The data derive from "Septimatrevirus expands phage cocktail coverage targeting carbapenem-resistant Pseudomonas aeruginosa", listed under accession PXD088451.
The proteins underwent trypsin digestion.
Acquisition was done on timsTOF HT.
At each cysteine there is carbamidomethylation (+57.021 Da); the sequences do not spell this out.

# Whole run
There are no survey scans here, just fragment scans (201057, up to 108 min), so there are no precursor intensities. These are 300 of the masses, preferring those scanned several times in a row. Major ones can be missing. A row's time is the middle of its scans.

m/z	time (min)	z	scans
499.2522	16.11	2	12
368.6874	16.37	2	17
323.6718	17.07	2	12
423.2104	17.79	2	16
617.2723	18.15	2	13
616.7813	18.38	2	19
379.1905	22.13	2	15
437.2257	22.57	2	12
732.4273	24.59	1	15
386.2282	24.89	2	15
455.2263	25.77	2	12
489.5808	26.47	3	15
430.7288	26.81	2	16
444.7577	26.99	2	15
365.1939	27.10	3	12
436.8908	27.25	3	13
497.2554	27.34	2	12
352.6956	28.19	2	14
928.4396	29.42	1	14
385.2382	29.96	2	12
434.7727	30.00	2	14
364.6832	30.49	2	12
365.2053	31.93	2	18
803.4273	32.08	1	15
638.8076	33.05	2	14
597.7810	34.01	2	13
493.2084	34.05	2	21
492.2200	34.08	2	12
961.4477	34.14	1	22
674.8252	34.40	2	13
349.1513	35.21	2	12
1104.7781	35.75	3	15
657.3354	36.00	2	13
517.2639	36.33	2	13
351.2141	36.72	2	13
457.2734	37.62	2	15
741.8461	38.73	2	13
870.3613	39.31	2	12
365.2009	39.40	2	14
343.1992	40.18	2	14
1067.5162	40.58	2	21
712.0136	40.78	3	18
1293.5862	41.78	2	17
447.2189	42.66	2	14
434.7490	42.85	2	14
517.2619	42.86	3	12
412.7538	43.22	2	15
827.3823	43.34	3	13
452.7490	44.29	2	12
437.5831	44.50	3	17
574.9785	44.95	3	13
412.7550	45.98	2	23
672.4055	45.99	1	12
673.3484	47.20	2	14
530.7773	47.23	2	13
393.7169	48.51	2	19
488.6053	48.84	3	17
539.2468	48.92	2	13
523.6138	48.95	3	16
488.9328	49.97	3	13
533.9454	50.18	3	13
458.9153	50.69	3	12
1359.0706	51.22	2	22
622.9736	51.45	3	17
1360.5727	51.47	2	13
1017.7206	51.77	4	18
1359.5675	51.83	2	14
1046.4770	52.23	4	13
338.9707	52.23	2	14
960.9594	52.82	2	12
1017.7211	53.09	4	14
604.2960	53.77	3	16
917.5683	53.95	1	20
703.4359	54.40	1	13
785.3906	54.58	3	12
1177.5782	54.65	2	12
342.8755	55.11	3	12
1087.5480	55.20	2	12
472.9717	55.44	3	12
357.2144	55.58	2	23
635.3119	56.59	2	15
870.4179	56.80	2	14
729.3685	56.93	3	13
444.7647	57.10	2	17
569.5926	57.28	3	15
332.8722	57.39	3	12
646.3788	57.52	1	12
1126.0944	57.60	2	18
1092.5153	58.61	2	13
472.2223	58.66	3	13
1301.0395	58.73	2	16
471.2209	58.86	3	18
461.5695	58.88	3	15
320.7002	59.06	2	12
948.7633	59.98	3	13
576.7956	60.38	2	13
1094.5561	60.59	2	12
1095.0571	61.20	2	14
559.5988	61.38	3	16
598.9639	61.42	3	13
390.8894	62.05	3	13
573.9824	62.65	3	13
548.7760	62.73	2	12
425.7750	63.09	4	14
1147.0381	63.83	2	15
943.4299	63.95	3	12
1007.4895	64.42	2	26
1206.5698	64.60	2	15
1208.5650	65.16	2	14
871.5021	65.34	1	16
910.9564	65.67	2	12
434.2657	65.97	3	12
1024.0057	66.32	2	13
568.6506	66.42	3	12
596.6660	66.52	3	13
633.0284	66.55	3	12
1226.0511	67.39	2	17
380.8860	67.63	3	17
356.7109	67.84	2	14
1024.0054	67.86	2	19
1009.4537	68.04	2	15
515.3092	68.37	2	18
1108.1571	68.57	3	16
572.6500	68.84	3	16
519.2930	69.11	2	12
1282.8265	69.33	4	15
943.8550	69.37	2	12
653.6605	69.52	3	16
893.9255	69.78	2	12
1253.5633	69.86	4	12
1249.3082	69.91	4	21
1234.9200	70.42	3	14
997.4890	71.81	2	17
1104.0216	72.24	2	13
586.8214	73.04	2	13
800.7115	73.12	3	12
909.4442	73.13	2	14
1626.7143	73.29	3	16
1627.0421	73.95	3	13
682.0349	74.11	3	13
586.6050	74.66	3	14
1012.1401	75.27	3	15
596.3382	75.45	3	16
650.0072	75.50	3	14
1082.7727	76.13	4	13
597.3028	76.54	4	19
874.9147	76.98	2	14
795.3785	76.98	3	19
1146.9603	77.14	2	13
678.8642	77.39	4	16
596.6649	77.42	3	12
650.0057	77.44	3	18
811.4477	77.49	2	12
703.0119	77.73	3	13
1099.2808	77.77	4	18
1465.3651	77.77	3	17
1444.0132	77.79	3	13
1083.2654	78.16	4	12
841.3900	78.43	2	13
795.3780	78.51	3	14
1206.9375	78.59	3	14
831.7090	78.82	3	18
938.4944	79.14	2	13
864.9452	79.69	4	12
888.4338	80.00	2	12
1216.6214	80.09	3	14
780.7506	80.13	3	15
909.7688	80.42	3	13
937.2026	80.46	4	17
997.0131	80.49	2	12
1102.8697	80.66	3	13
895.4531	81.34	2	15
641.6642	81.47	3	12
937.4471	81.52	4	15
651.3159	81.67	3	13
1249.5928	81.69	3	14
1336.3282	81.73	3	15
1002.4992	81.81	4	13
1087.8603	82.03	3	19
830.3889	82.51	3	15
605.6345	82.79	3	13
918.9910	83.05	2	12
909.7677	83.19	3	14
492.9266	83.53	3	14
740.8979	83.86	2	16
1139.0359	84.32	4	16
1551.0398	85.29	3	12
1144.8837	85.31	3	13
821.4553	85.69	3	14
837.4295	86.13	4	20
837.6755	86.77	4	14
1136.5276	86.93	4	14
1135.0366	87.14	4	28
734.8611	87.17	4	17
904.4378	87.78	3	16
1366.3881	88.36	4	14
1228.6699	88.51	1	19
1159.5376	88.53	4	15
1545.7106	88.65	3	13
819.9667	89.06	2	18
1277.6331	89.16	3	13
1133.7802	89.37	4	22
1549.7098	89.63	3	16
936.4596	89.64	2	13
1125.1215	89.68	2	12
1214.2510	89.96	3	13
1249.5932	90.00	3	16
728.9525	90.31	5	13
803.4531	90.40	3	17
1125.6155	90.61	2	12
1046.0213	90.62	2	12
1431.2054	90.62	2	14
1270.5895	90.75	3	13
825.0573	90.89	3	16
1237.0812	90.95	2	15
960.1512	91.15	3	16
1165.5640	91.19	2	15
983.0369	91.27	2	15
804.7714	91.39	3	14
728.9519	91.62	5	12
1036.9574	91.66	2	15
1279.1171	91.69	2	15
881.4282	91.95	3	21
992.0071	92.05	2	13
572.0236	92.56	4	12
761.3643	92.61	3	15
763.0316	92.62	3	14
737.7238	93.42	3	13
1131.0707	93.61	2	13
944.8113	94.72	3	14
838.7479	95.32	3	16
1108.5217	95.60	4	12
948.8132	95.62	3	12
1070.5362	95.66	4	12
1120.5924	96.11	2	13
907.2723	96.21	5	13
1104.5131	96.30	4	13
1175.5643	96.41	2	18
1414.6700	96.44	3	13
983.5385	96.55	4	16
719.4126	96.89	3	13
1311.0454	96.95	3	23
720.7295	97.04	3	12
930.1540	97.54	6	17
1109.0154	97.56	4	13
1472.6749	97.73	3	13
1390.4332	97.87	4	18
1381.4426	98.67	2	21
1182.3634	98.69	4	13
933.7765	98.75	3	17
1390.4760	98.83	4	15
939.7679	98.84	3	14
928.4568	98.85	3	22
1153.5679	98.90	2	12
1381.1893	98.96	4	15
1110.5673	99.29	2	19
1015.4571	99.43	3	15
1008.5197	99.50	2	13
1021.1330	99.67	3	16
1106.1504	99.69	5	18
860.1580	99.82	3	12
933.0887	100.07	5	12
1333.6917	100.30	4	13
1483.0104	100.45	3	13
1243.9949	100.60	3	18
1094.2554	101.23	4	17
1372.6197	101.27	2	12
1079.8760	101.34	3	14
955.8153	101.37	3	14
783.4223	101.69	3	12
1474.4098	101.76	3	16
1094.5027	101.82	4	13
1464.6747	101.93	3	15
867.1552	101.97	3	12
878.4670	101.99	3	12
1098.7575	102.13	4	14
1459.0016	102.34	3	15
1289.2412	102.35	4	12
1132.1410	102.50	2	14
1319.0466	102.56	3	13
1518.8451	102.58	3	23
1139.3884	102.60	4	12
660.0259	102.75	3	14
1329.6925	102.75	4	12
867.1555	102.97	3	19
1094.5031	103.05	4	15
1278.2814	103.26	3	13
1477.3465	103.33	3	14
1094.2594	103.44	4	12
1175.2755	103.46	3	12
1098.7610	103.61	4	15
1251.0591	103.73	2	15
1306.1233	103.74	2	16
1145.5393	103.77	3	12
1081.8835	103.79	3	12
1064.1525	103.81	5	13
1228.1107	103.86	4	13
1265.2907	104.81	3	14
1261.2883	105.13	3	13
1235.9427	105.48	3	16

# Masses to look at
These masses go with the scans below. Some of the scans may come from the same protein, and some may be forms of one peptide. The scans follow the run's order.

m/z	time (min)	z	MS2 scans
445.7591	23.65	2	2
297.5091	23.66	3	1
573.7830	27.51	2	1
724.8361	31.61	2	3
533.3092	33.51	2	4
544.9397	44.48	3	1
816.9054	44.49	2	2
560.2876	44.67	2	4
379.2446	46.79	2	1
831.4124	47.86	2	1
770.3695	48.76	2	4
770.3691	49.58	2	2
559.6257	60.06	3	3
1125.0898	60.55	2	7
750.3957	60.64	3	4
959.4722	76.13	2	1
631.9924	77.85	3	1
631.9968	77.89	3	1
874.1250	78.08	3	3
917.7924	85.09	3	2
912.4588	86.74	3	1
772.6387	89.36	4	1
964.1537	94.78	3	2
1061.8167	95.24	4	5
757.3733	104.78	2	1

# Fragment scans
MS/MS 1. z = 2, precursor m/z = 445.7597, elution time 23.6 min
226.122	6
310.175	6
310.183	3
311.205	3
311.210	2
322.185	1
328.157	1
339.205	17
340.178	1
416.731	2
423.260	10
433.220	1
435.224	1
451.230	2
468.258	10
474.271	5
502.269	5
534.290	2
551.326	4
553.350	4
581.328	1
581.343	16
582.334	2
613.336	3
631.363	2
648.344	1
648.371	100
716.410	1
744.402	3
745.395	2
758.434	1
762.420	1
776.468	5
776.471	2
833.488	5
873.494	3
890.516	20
Suggested sequence: GGKPQIYK
Posterior probability: 0.99
Fragment ions:
310.18 → y2
423.26 → y3
551.33 → y4
648.37 → y5
776.47 → y6
833.49 → y7
468.26 → b5
581.34 → b6
744.40 → b7
534.29 → y4-17
226.12 → b3-17
322.19 → b4-18
451.23 → b5-17
716.41 → a7
339.21 → internal PQI
502.27 → internal PQIY

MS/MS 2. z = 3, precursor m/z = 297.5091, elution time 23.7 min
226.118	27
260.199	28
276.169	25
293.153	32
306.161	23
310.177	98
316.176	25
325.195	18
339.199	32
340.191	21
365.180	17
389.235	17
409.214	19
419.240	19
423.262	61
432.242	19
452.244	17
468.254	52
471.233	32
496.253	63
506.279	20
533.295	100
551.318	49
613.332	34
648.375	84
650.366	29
Same neutral mass as scan 1, at another charge and at about the same time. Recurring here: scan 1's b5, y2, y3, y4 and y5.
Suggested sequence: GGKPQIYK
Posterior probability: 0.95
Fragment ions:
310.18 → y2
423.26 → y3
551.32 → y4
648.38 → y5
340.19 → b4
468.25 → b5
293.15 → y2-17
316.18 → y5-17^2+
226.12 → b3-17

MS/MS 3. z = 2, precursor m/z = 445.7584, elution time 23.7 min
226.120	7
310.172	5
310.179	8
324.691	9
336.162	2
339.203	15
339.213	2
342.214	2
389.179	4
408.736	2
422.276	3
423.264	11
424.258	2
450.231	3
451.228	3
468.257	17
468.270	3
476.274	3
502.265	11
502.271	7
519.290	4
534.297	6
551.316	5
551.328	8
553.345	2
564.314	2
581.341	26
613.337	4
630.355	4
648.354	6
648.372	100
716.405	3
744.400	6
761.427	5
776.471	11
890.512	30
Same precursor as scan 1 and at about the same time. Recurring here: scan 1's b5, b6, b7, y2, y3, y4, y5 and y6.
Suggested sequence: GGKPQIYK
Posterior probability: 0.99
Fragment ions:
310.18 → y2
423.26 → y3
551.32 → y4
648.37 → y5
324.69 → y5^2+
776.47 → y6
468.26 → b5
581.34 → b6
744.40 → b7
534.30 → y4-17
408.74 → y7-17^2+
226.12 → b3-17
451.23 → b5-17
564.31 → b6-17
553.35 → a6
716.41 → a7
890.51 → prec
339.20 → internal PQI
502.27 → internal PQIY

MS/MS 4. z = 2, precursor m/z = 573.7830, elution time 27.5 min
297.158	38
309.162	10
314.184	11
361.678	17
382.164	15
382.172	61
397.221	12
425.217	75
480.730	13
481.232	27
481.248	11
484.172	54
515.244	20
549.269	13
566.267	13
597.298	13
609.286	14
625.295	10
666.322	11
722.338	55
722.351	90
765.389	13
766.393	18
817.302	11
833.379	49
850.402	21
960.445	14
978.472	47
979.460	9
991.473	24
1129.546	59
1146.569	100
Suggested sequence: PAQQPSGVPEH
Posterior probability: 0.99
Fragment ions:
382.17 → y3
481.25 → y4
625.30 → y6
722.35 → y7
361.68 → y7^2+
850.40 → y8
978.47 → y9
297.16 → b3
425.22 → b4
666.32 → b7
765.39 → b8
991.47 → b10
833.38 → y8-17
960.45 → y9-18
480.73 → y9-18^2+
397.22 → a4

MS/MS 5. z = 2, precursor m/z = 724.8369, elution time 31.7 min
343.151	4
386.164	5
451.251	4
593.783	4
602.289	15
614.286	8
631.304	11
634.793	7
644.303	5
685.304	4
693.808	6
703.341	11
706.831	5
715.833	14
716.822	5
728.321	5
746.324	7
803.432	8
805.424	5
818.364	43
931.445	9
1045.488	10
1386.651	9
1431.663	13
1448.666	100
Suggested sequence: SGTGTNLDTGADSPR
Posterior probability: 0.90
Fragment ions:
602.29 → y6
703.34 → y7
818.36 → y8
931.45 → y9
1045.49 → y10
631.30 → b7
746.32 → b8
386.16 → b5-18
728.32 → b8-18
715.83 → prec-18^2+
1448.67 → prec

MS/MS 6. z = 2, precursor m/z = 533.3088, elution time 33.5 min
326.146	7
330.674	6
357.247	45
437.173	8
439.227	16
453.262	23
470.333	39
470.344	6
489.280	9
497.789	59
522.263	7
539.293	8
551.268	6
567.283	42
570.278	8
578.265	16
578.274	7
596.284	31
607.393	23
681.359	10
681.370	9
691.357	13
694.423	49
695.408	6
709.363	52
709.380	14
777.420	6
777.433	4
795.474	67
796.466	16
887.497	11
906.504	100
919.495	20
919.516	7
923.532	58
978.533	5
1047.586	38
Suggested sequence: AAQTSHLPLK
Posterior probability: 0.99
Fragment ions:
357.25 → y3
470.33 → y4
607.39 → y5
694.42 → y6
795.47 → y7
923.53 → y8
497.79 → y9^2+
596.28 → b6
709.36 → b7
919.50 → b9
906.50 → y8-17
453.26 → y8-18^2+
489.28 → y9-17^2+
578.27 → b6-18
691.36 → b7-18
681.37 → a7
326.15 → internal TSH
439.23 → internal TSHL

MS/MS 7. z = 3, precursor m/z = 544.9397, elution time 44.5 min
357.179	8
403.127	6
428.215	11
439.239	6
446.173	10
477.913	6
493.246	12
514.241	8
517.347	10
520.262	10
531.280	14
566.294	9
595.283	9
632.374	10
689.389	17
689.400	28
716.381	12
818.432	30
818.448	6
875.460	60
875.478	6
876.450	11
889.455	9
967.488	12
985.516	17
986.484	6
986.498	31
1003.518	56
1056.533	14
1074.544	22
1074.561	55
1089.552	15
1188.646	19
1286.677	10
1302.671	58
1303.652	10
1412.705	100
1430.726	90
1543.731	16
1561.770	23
Suggested sequence: AMQDIAQGEGDLTKR
Posterior probability: 0.99
Fragment ions:
517.35 → y4
632.37 → y5
689.39 → y6
818.43 → y7
875.46 → y8
1003.52 → y9
1074.56 → y10
1302.67 → y12
1430.73 → y13
1561.77 → y14
446.17 → b4
985.52 → y9-18
986.48 → y9-17
1412.71 → y13-18
357.18 → internal QDI
428.22 → internal QDIA

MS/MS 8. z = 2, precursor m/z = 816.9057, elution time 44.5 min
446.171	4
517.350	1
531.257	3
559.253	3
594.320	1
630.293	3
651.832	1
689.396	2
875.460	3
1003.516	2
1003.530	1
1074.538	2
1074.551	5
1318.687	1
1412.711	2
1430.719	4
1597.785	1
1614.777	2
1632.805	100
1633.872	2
The same neutral mass as scan 7, in a different charge state and at about the same time. Recurring here: scan 7's b4, y4, y6, y8, y9, y10 and y13.
Suggested sequence: AMQDIAQGEGDLTKR
Posterior probability: 0.99
Fragment ions:
517.35 → y4
689.40 → y6
875.46 → y8
1003.52 → y9
1074.55 → y10
594.32 → y11^2+
651.83 → y12^2+
1430.72 → y13
446.17 → b4
559.25 → b5
630.29 → b6
1412.71 → y13-18
531.26 → a5
1632.81 → prec

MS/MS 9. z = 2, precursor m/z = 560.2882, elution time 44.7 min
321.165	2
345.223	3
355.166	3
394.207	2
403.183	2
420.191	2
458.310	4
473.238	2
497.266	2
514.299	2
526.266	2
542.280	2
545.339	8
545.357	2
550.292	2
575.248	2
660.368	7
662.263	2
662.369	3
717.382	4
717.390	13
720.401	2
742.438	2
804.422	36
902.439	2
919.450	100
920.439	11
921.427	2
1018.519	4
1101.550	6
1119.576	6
Suggested sequence: TVDSGDSLLGR
Posterior probability: 0.99
Fragment ions:
345.22 → y3
458.31 → y4
545.34 → y5
660.37 → y6
717.39 → y7
804.42 → y8
919.45 → y9
1018.52 → y10
403.18 → b4
662.26 → b7

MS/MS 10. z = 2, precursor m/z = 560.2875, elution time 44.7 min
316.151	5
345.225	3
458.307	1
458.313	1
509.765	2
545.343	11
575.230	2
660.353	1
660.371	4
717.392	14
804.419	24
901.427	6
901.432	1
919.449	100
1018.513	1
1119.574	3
Same precursor as scan 9 and at about the same time. Recurring here: scan 9's y3, y4, y5, y6, y7, y8, y9 and y10.
Suggested sequence: TVDSGDSLLGR
Posterior probability: 0.99
Fragment ions:
345.23 → y3
458.31 → y4
545.34 → y5
660.37 → y6
717.39 → y7
804.42 → y8
919.45 → y9
1018.51 → y10
509.77 → y10^2+
316.15 → b3
575.23 → b6
901.43 → y9-18

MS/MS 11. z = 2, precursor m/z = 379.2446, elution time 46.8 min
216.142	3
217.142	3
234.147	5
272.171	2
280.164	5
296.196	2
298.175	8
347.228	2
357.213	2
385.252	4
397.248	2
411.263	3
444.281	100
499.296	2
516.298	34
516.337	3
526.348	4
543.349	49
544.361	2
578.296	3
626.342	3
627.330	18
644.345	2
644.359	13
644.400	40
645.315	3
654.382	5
Suggested sequence: ITVPLSK
Posterior probability: 0.99
Fragment ions:
234.15 → y2
347.23 → y3
444.28 → y4
543.35 → y5
644.40 → y6
411.26 → b4
296.20 → b3-18
280.16 → internal TVP-18
298.18 → internal TVP
397.25 → internal VPLS

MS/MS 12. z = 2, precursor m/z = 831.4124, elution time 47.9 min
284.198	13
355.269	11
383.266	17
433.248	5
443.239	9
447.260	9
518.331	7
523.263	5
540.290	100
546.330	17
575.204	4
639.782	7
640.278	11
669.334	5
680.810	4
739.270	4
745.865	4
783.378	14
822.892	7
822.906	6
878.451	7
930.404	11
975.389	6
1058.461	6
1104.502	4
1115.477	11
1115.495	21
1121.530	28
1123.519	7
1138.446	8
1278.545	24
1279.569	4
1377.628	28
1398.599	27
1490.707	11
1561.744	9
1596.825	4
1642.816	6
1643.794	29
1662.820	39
Suggested sequence: no reliable match
A peptide near this m/z would explain some peaks: VALVYGQM(+15.99)NEPPGNR (2+, m/z 830.91): b3 284.20, b4 383.27, y4 443.24, y5 540.29, b5 546.33, y6 669.33, y7 783.38, y8 930.40, y10 1115.50, b10 1121.53, y11 1278.55, y12 1377.63, y13 1490.71, y14 1561.74

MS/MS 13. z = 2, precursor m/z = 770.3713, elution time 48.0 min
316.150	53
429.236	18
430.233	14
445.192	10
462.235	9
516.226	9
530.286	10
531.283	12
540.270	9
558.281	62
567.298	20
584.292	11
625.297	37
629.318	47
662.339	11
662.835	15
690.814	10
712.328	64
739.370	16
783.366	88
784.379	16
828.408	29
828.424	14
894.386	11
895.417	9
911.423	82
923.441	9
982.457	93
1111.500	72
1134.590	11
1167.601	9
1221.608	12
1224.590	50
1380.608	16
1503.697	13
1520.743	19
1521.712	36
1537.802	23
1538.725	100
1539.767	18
Suggested sequence: TDVLEAQASYDTAR
Posterior probability: 0.99
Fragment ions:
462.24 → y4
625.30 → y5
712.33 → y6
783.37 → y7
911.42 → y8
982.46 → y9
1111.50 → y10
1224.59 → y11
662.34 → y12^2+
316.15 → b3
429.24 → b4
558.28 → b5
629.32 → b6
828.41 → b8
894.39 → y8-17
540.27 → b5-18
739.37 → b7-18
530.29 → a5
662.84 → y12^2+ isotope

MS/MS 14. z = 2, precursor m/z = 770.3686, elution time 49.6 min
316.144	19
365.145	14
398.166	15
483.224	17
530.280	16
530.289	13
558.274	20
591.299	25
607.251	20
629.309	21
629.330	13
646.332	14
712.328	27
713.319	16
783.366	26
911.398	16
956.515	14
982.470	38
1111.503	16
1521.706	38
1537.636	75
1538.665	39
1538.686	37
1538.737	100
The same precursor as scan 13, but 2 min later. The peaks in common include that scan's b5, b6, y6, y7, y9 and y10.
Suggested sequence: TDVLEAQASYDTAR
Posterior probability: 0.90
Fragment ions:
712.33 → y6
783.37 → y7
982.47 → y9
1111.50 → y10
558.27 → b5
629.31 → b6
483.22 → y9-17^2+
530.28 → a5

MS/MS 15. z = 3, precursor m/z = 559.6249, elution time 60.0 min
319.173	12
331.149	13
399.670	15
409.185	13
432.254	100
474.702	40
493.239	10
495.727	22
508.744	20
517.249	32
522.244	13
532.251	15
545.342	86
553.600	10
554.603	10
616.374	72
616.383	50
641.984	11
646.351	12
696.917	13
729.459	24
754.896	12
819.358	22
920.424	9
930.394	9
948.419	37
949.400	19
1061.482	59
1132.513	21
Suggested sequence: APYREDSELAILSGR
Posterior probability: 0.99
Fragment ions:
319.17 → y3
432.25 → y4
545.34 → y5
616.37 → y6
729.46 → y7
754.90 → y13^2+
819.36 → b7
948.42 → b8
474.70 → b8^2+
1061.48 → b9
1132.51 → b10
930.39 → b8-18
522.24 → b9-18^2+

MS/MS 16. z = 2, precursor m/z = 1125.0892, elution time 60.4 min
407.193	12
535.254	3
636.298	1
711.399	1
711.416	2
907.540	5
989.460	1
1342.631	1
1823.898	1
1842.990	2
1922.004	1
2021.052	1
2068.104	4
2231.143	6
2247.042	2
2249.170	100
Suggested sequence: VEVNLRPVPGAQGPAQTQPQY
Posterior probability: 0.90
Fragment ions:
407.19 → y3
535.25 → y4
636.30 → y5
989.46 → y9
1342.63 → y13
1922.00 → y18
2021.05 → y19
711.42 → b6
907.54 → b8
1842.99 → b18
2068.10 → b20
2249.17 → prec

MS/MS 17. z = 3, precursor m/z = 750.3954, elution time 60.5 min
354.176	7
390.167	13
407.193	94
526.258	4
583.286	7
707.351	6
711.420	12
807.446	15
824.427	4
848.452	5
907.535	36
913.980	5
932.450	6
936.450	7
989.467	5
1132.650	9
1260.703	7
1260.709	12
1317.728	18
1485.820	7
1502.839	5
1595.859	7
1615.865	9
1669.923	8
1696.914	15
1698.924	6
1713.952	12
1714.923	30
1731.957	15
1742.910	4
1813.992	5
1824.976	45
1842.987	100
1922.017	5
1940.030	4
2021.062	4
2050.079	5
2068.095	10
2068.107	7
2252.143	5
The same neutral mass as scan 16, at another charge and at about the same time. The peaks in common include scan 16's b6, b8, b18, b20, y3, y9 and y19.
Suggested sequence: VEVNLRPVPGAQGPAQTQPQY
Posterior probability: 0.99
Fragment ions:
407.19 → y3
932.45 → y8
989.47 → y9
2021.06 → y19
711.42 → b6
907.54 → b8
1132.65 → b11
1260.71 → b12
1317.73 → b13
1485.82 → b15
807.45 → b16^2+
1714.92 → b17
1842.99 → b18
1940.03 → b19
2068.10 → b20
390.17 → y3-17
1595.86 → b16-18
1696.91 → b17-18
1824.98 → b18-18
2050.08 → b20-18
354.18 → internal QPQ

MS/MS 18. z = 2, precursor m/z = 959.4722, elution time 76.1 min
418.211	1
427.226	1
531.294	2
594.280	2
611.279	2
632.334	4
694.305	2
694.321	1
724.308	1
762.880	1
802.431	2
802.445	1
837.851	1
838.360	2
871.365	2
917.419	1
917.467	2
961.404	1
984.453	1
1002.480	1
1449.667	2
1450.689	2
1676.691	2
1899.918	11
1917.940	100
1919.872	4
Suggested sequence: QGGALNSMEIDGLTLDAGR
Posterior probability: 0.90
Fragment ions:
418.21 → y4
531.29 → y5
632.33 → y6
802.45 → y8
917.47 → y9
427.23 → b5
611.28 → b7-17
871.37 → b9-17
984.45 → b10-17
1917.94 → prec

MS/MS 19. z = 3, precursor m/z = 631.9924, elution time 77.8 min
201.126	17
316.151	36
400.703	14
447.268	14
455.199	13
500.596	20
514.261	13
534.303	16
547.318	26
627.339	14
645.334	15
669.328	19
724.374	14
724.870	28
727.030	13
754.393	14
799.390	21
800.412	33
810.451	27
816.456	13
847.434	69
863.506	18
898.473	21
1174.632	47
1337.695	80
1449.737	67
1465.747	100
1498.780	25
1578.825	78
Suggested sequence: SLDIQYYIVHDGLTTR
Posterior probability: 0.90
Fragment ions:
547.32 → y5
799.39 → y7
898.47 → y8
1174.63 → y10
1337.70 → y11
1465.75 → y12
1578.83 → y13
847.43 → y14^2+
201.13 → b2
316.15 → b3
724.37 → y12-18^2+
724.87 → y12-17^2+

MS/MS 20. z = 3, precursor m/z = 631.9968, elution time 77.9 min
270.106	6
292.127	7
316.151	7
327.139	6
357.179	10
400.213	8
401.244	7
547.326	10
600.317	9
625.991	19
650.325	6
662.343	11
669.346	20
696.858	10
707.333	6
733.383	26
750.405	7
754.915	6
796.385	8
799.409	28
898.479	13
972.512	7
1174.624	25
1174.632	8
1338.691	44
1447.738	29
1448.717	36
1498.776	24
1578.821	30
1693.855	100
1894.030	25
The same precursor as scan 19 and at about the same time. The peaks in common include that scan's b3, y5, y7, y8, y10 and y13.
Suggested sequence: SLDIQYYIVHDGLTTR
Posterior probability: 0.99
Fragment ions:
547.33 → y5
662.34 → y6
799.41 → y7
400.21 → y7^2+
898.48 → y8
1174.62 → y10
669.35 → y11^2+
733.38 → y12^2+
1578.82 → y13
1693.86 → y14
316.15 → b3
1447.74 → y12-18
1448.72 → y12-17
625.99 → prec-18^3+
357.18 → internal DIQ

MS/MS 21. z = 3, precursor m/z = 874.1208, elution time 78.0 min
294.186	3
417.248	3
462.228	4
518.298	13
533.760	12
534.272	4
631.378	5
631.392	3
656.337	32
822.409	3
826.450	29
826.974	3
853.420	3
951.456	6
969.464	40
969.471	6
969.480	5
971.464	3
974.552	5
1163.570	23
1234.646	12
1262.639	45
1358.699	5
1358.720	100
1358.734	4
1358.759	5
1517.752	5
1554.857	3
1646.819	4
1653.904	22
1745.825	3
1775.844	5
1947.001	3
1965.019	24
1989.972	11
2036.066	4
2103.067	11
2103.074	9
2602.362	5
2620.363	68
Suggested sequence: REEAVAPSEPPVPSAEETLLTEIR
Posterior probability: 0.99
Fragment ions:
417.25 → y3
518.30 → y4
631.38 → y5
974.55 → y8
1358.72 → y12
826.45 → y15^2+
1965.02 → y18
2036.07 → y19
656.34 → b6
969.46 → b9
533.76 → b10^2+
1163.57 → b11
1262.64 → b12
1517.75 → b15
1646.82 → b16
1775.84 → b17
1989.97 → b19
2103.07 → b20
1947.00 → y18-18
822.41 → b8-18
951.46 → b9-18
1234.65 → a12
2620.36 → prec

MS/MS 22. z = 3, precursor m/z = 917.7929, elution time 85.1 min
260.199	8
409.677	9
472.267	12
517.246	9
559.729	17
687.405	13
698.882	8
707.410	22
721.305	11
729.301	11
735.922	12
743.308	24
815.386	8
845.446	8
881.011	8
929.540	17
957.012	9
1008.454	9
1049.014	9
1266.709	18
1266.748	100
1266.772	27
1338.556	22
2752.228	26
Suggested sequence: M(+15.99)AYHDLADNAYGFPLGAQIEIGQLK
Posterior probability: 0.90
Fragment ions:
260.20 → y2
687.41 → y6
1266.75 → y12
707.41 → y13^2+
735.92 → y14^2+
409.68 → b7^2+
559.73 → b10^2+
1338.56 → b12
743.31 → b13^2+
698.88 → y13-17^2+
729.30 → b6-18

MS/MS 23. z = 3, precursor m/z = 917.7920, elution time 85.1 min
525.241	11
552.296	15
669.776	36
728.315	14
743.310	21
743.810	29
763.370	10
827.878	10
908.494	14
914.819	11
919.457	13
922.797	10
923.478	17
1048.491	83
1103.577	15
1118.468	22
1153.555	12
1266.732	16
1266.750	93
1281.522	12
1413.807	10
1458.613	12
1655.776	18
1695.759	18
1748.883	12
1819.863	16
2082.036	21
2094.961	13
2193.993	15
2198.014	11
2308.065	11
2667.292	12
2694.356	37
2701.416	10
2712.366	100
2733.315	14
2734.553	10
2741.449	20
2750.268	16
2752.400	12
Suggested sequence: M(+15.99)AYHDLADNAYGFPLGAQIEIGQLK
Posterior probability: 0.90
Fragment ions:
1266.75 → y12
1413.81 → y13
1118.47 → b10
1281.52 → b11
669.78 → b12^2+
743.31 → b13^2+
1695.76 → b15
2193.99 → b20
743.81 → b13^2+ isotope

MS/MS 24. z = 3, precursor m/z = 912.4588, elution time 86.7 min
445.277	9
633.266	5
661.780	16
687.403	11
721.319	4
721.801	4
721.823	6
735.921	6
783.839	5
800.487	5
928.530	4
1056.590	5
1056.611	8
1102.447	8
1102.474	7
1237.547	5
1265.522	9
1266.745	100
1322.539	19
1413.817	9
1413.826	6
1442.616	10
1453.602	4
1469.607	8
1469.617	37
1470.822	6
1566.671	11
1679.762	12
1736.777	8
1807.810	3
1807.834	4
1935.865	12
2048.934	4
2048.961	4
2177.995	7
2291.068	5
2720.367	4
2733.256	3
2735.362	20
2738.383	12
Against scan 23, the neutral mass is about 16.00 Da lighter. The peaks in common include scan 23's y12 and y13. Moved by the same mass, divided by the ion's charge: that scan's b10 to 1102.47, b11 to 1265.52, b12^2+ to 661.78, b15 to 1679.76, b20 to 2178.00.
Suggested sequence: MAYHDLADNAYGFPLGAQIEIGQLK
Posterior probability: 0.99
Fragment ions:
445.28 → y4
687.40 → y6
800.49 → y7
1056.61 → y10
1266.75 → y12
1413.82 → y13
1470.82 → y14
735.92 → y14^2+
1102.47 → b10
1265.52 → b11
633.27 → b11^2+
1322.54 → b12
661.78 → b12^2+
1469.62 → b13
1566.67 → b14
783.84 → b14^2+
1679.76 → b15
1736.78 → b16
1807.81 → b17
1935.87 → b18
2048.96 → b19
2178.00 → b20
2291.07 → b21
2735.36 → prec

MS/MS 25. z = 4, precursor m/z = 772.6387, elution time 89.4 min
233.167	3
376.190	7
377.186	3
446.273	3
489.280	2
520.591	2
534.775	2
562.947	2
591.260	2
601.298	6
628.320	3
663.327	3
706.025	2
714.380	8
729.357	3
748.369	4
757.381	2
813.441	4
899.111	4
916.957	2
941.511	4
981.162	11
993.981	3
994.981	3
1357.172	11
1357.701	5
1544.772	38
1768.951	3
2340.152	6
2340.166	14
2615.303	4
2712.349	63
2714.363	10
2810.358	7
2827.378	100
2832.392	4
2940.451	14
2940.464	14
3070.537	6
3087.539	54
Suggested sequence: FLDPFQPQKPEETQFWQQVLDTTHK
Posterior probability: 0.99
Fragment ions:
601.30 → y5
714.38 → y6
813.44 → y7
941.51 → y8
628.32 → y10^2+
993.98 → y16^2+
2340.17 → y19
2615.30 → y21
2712.35 → y22
2827.38 → y23
2940.45 → y24
376.19 → b3
748.37 → b6
916.96 → b15^2+
981.16 → b24^3+
757.38 → y12-17^2+
2810.36 → y23-17
233.17 → a2
3087.54 → prec
377.19 → internal TQF

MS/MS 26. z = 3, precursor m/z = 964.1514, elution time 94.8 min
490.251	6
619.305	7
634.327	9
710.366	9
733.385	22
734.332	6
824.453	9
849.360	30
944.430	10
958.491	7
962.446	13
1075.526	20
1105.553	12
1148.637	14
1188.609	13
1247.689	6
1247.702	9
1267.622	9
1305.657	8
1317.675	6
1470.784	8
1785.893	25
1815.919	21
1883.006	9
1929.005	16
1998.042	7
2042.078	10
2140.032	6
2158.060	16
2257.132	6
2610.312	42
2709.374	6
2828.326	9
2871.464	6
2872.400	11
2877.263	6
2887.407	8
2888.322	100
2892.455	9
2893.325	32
Suggested sequence: STFLNAVSGDLPIDSGQILIDDEDVTR
Posterior probability: 0.90
Fragment ions:
619.31 → y5
734.33 → y6
849.36 → y7
962.45 → y8
1075.53 → y9
1188.61 → y10
1785.89 → y16
2158.06 → y20
2257.13 → y21
634.33 → b6
733.39 → b7
1105.55 → b11
1815.92 → b18
1929.01 → b19
2042.08 → b20
944.43 → y8-18
2140.03 → y20-18

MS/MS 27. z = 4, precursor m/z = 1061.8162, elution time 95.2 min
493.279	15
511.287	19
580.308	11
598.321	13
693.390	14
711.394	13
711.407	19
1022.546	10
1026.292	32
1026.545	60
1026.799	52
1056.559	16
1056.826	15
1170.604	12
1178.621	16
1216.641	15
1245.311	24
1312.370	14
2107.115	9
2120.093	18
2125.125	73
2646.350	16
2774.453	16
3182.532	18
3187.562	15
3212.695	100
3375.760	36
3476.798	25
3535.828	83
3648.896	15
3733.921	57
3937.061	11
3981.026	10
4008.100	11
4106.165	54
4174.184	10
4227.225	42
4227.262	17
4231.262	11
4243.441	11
Suggested sequence: AAPASLSIGTYPELVKPSENVPPTYFSSVSPELFGHILTK
Posterior probability: 0.90
Fragment ions:
2120.09 → y19
2646.35 → y24
2774.45 → y25
3212.70 → y29
3375.76 → y30
3476.80 → y31
1178.62 → y32^3+
3733.92 → y34
1245.31 → y34^3+
1026.29 → y38^4+
511.29 → b6
598.32 → b7
711.41 → b8
2125.13 → b21
493.28 → b6-18
580.31 → b7-18
693.39 → b8-18
2107.12 → b21-18
1026.55 → y38^4+ isotope
1026.80 → y38^4+ 2nd isotope

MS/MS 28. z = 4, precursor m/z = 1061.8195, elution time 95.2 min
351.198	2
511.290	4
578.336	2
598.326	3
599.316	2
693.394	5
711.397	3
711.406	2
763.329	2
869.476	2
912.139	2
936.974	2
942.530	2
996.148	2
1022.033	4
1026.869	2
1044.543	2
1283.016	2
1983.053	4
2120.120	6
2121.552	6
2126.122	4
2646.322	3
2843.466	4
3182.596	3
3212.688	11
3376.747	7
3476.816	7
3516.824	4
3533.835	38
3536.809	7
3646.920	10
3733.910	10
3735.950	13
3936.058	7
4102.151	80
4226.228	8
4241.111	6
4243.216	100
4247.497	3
Same precursor as scan 27 and at about the same time. Shared peaks include that scan's b6, b7, b8, y19, y29 and y31.
Suggested sequence: AAPASLSIGTYPELVKPSENVPPTYFSSVSPELFGHILTK
Posterior probability: 0.90
Fragment ions:
2120.12 → y19
3212.69 → y29
3476.82 → y31
3533.84 → y32
3646.92 → y33
1283.02 → y35^3+
4102.15 → y38
511.29 → b6
598.33 → b7
711.41 → b8
869.48 → b10
3516.82 → y32-17
693.39 → b8-18

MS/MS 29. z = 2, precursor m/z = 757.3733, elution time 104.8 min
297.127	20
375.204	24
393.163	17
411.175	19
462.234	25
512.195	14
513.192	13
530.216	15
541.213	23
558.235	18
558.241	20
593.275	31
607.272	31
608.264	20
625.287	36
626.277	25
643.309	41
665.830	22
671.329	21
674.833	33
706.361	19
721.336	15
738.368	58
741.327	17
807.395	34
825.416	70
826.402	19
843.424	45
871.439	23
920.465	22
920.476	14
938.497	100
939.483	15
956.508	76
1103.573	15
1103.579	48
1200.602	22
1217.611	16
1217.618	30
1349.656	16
Suggested sequence: QNEGTILSLFNMF
Posterior probability: 0.99
Fragment ions:
297.13 → y2
411.18 → y3
558.24 → y4
671.33 → y5
871.44 → y7
530.22 → b5
643.31 → b6
843.42 → b8
956.51 → b9
1103.57 → b10
1217.62 → b11
541.21 → y4-17
741.33 → y6-17
513.19 → b5-17
625.29 → b6-18
626.28 → b6-17
738.37 → b7-18
825.42 → b8-18
826.40 → b8-17
938.50 → b9-18
939.48 → b9-17
1200.60 → b11-17
375.20 → internal LFN
462.23 → internal SLFN

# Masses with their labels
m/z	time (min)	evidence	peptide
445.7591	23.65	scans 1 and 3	GGKPQIYK
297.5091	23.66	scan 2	GGKPQIYK
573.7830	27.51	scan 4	PAQQPSGVPEH
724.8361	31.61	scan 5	SGTGTNLDTGADSPR
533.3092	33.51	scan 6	AAQTSHLPLK
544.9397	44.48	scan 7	AMQDIAQGEGDLTKR
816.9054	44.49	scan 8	AMQDIAQGEGDLTKR
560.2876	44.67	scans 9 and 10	TVDSGDSLLGR
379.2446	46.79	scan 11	ITVPLSK
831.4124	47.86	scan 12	unlabelled
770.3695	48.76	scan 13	TDVLEAQASYDTAR
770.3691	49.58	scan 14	TDVLEAQASYDTAR
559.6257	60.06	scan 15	APYREDSELAILSGR
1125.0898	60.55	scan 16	VEVNLRPVPGAQGPAQTQPQY
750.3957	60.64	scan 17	VEVNLRPVPGAQGPAQTQPQY
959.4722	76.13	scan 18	QGGALNSMEIDGLTLDAGR
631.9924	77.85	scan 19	SLDIQYYIVHDGLTTR
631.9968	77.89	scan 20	SLDIQYYIVHDGLTTR
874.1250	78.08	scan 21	REEAVAPSEPPVPSAEETLLTEIR
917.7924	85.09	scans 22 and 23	M(+15.99)AYHDLADNAYGFPLGAQIEIGQLK
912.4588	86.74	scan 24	MAYHDLADNAYGFPLGAQIEIGQLK
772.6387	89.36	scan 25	FLDPFQPQKPEETQFWQQVLDTTHK
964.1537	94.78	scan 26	STFLNAVSGDLPIDSGQILIDDEDVTR
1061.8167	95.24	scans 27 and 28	AAPASLSIGTYPELVKPSENVPPTYFSSVSPELFGHILTK
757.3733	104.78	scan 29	QNEGTILSLFNMF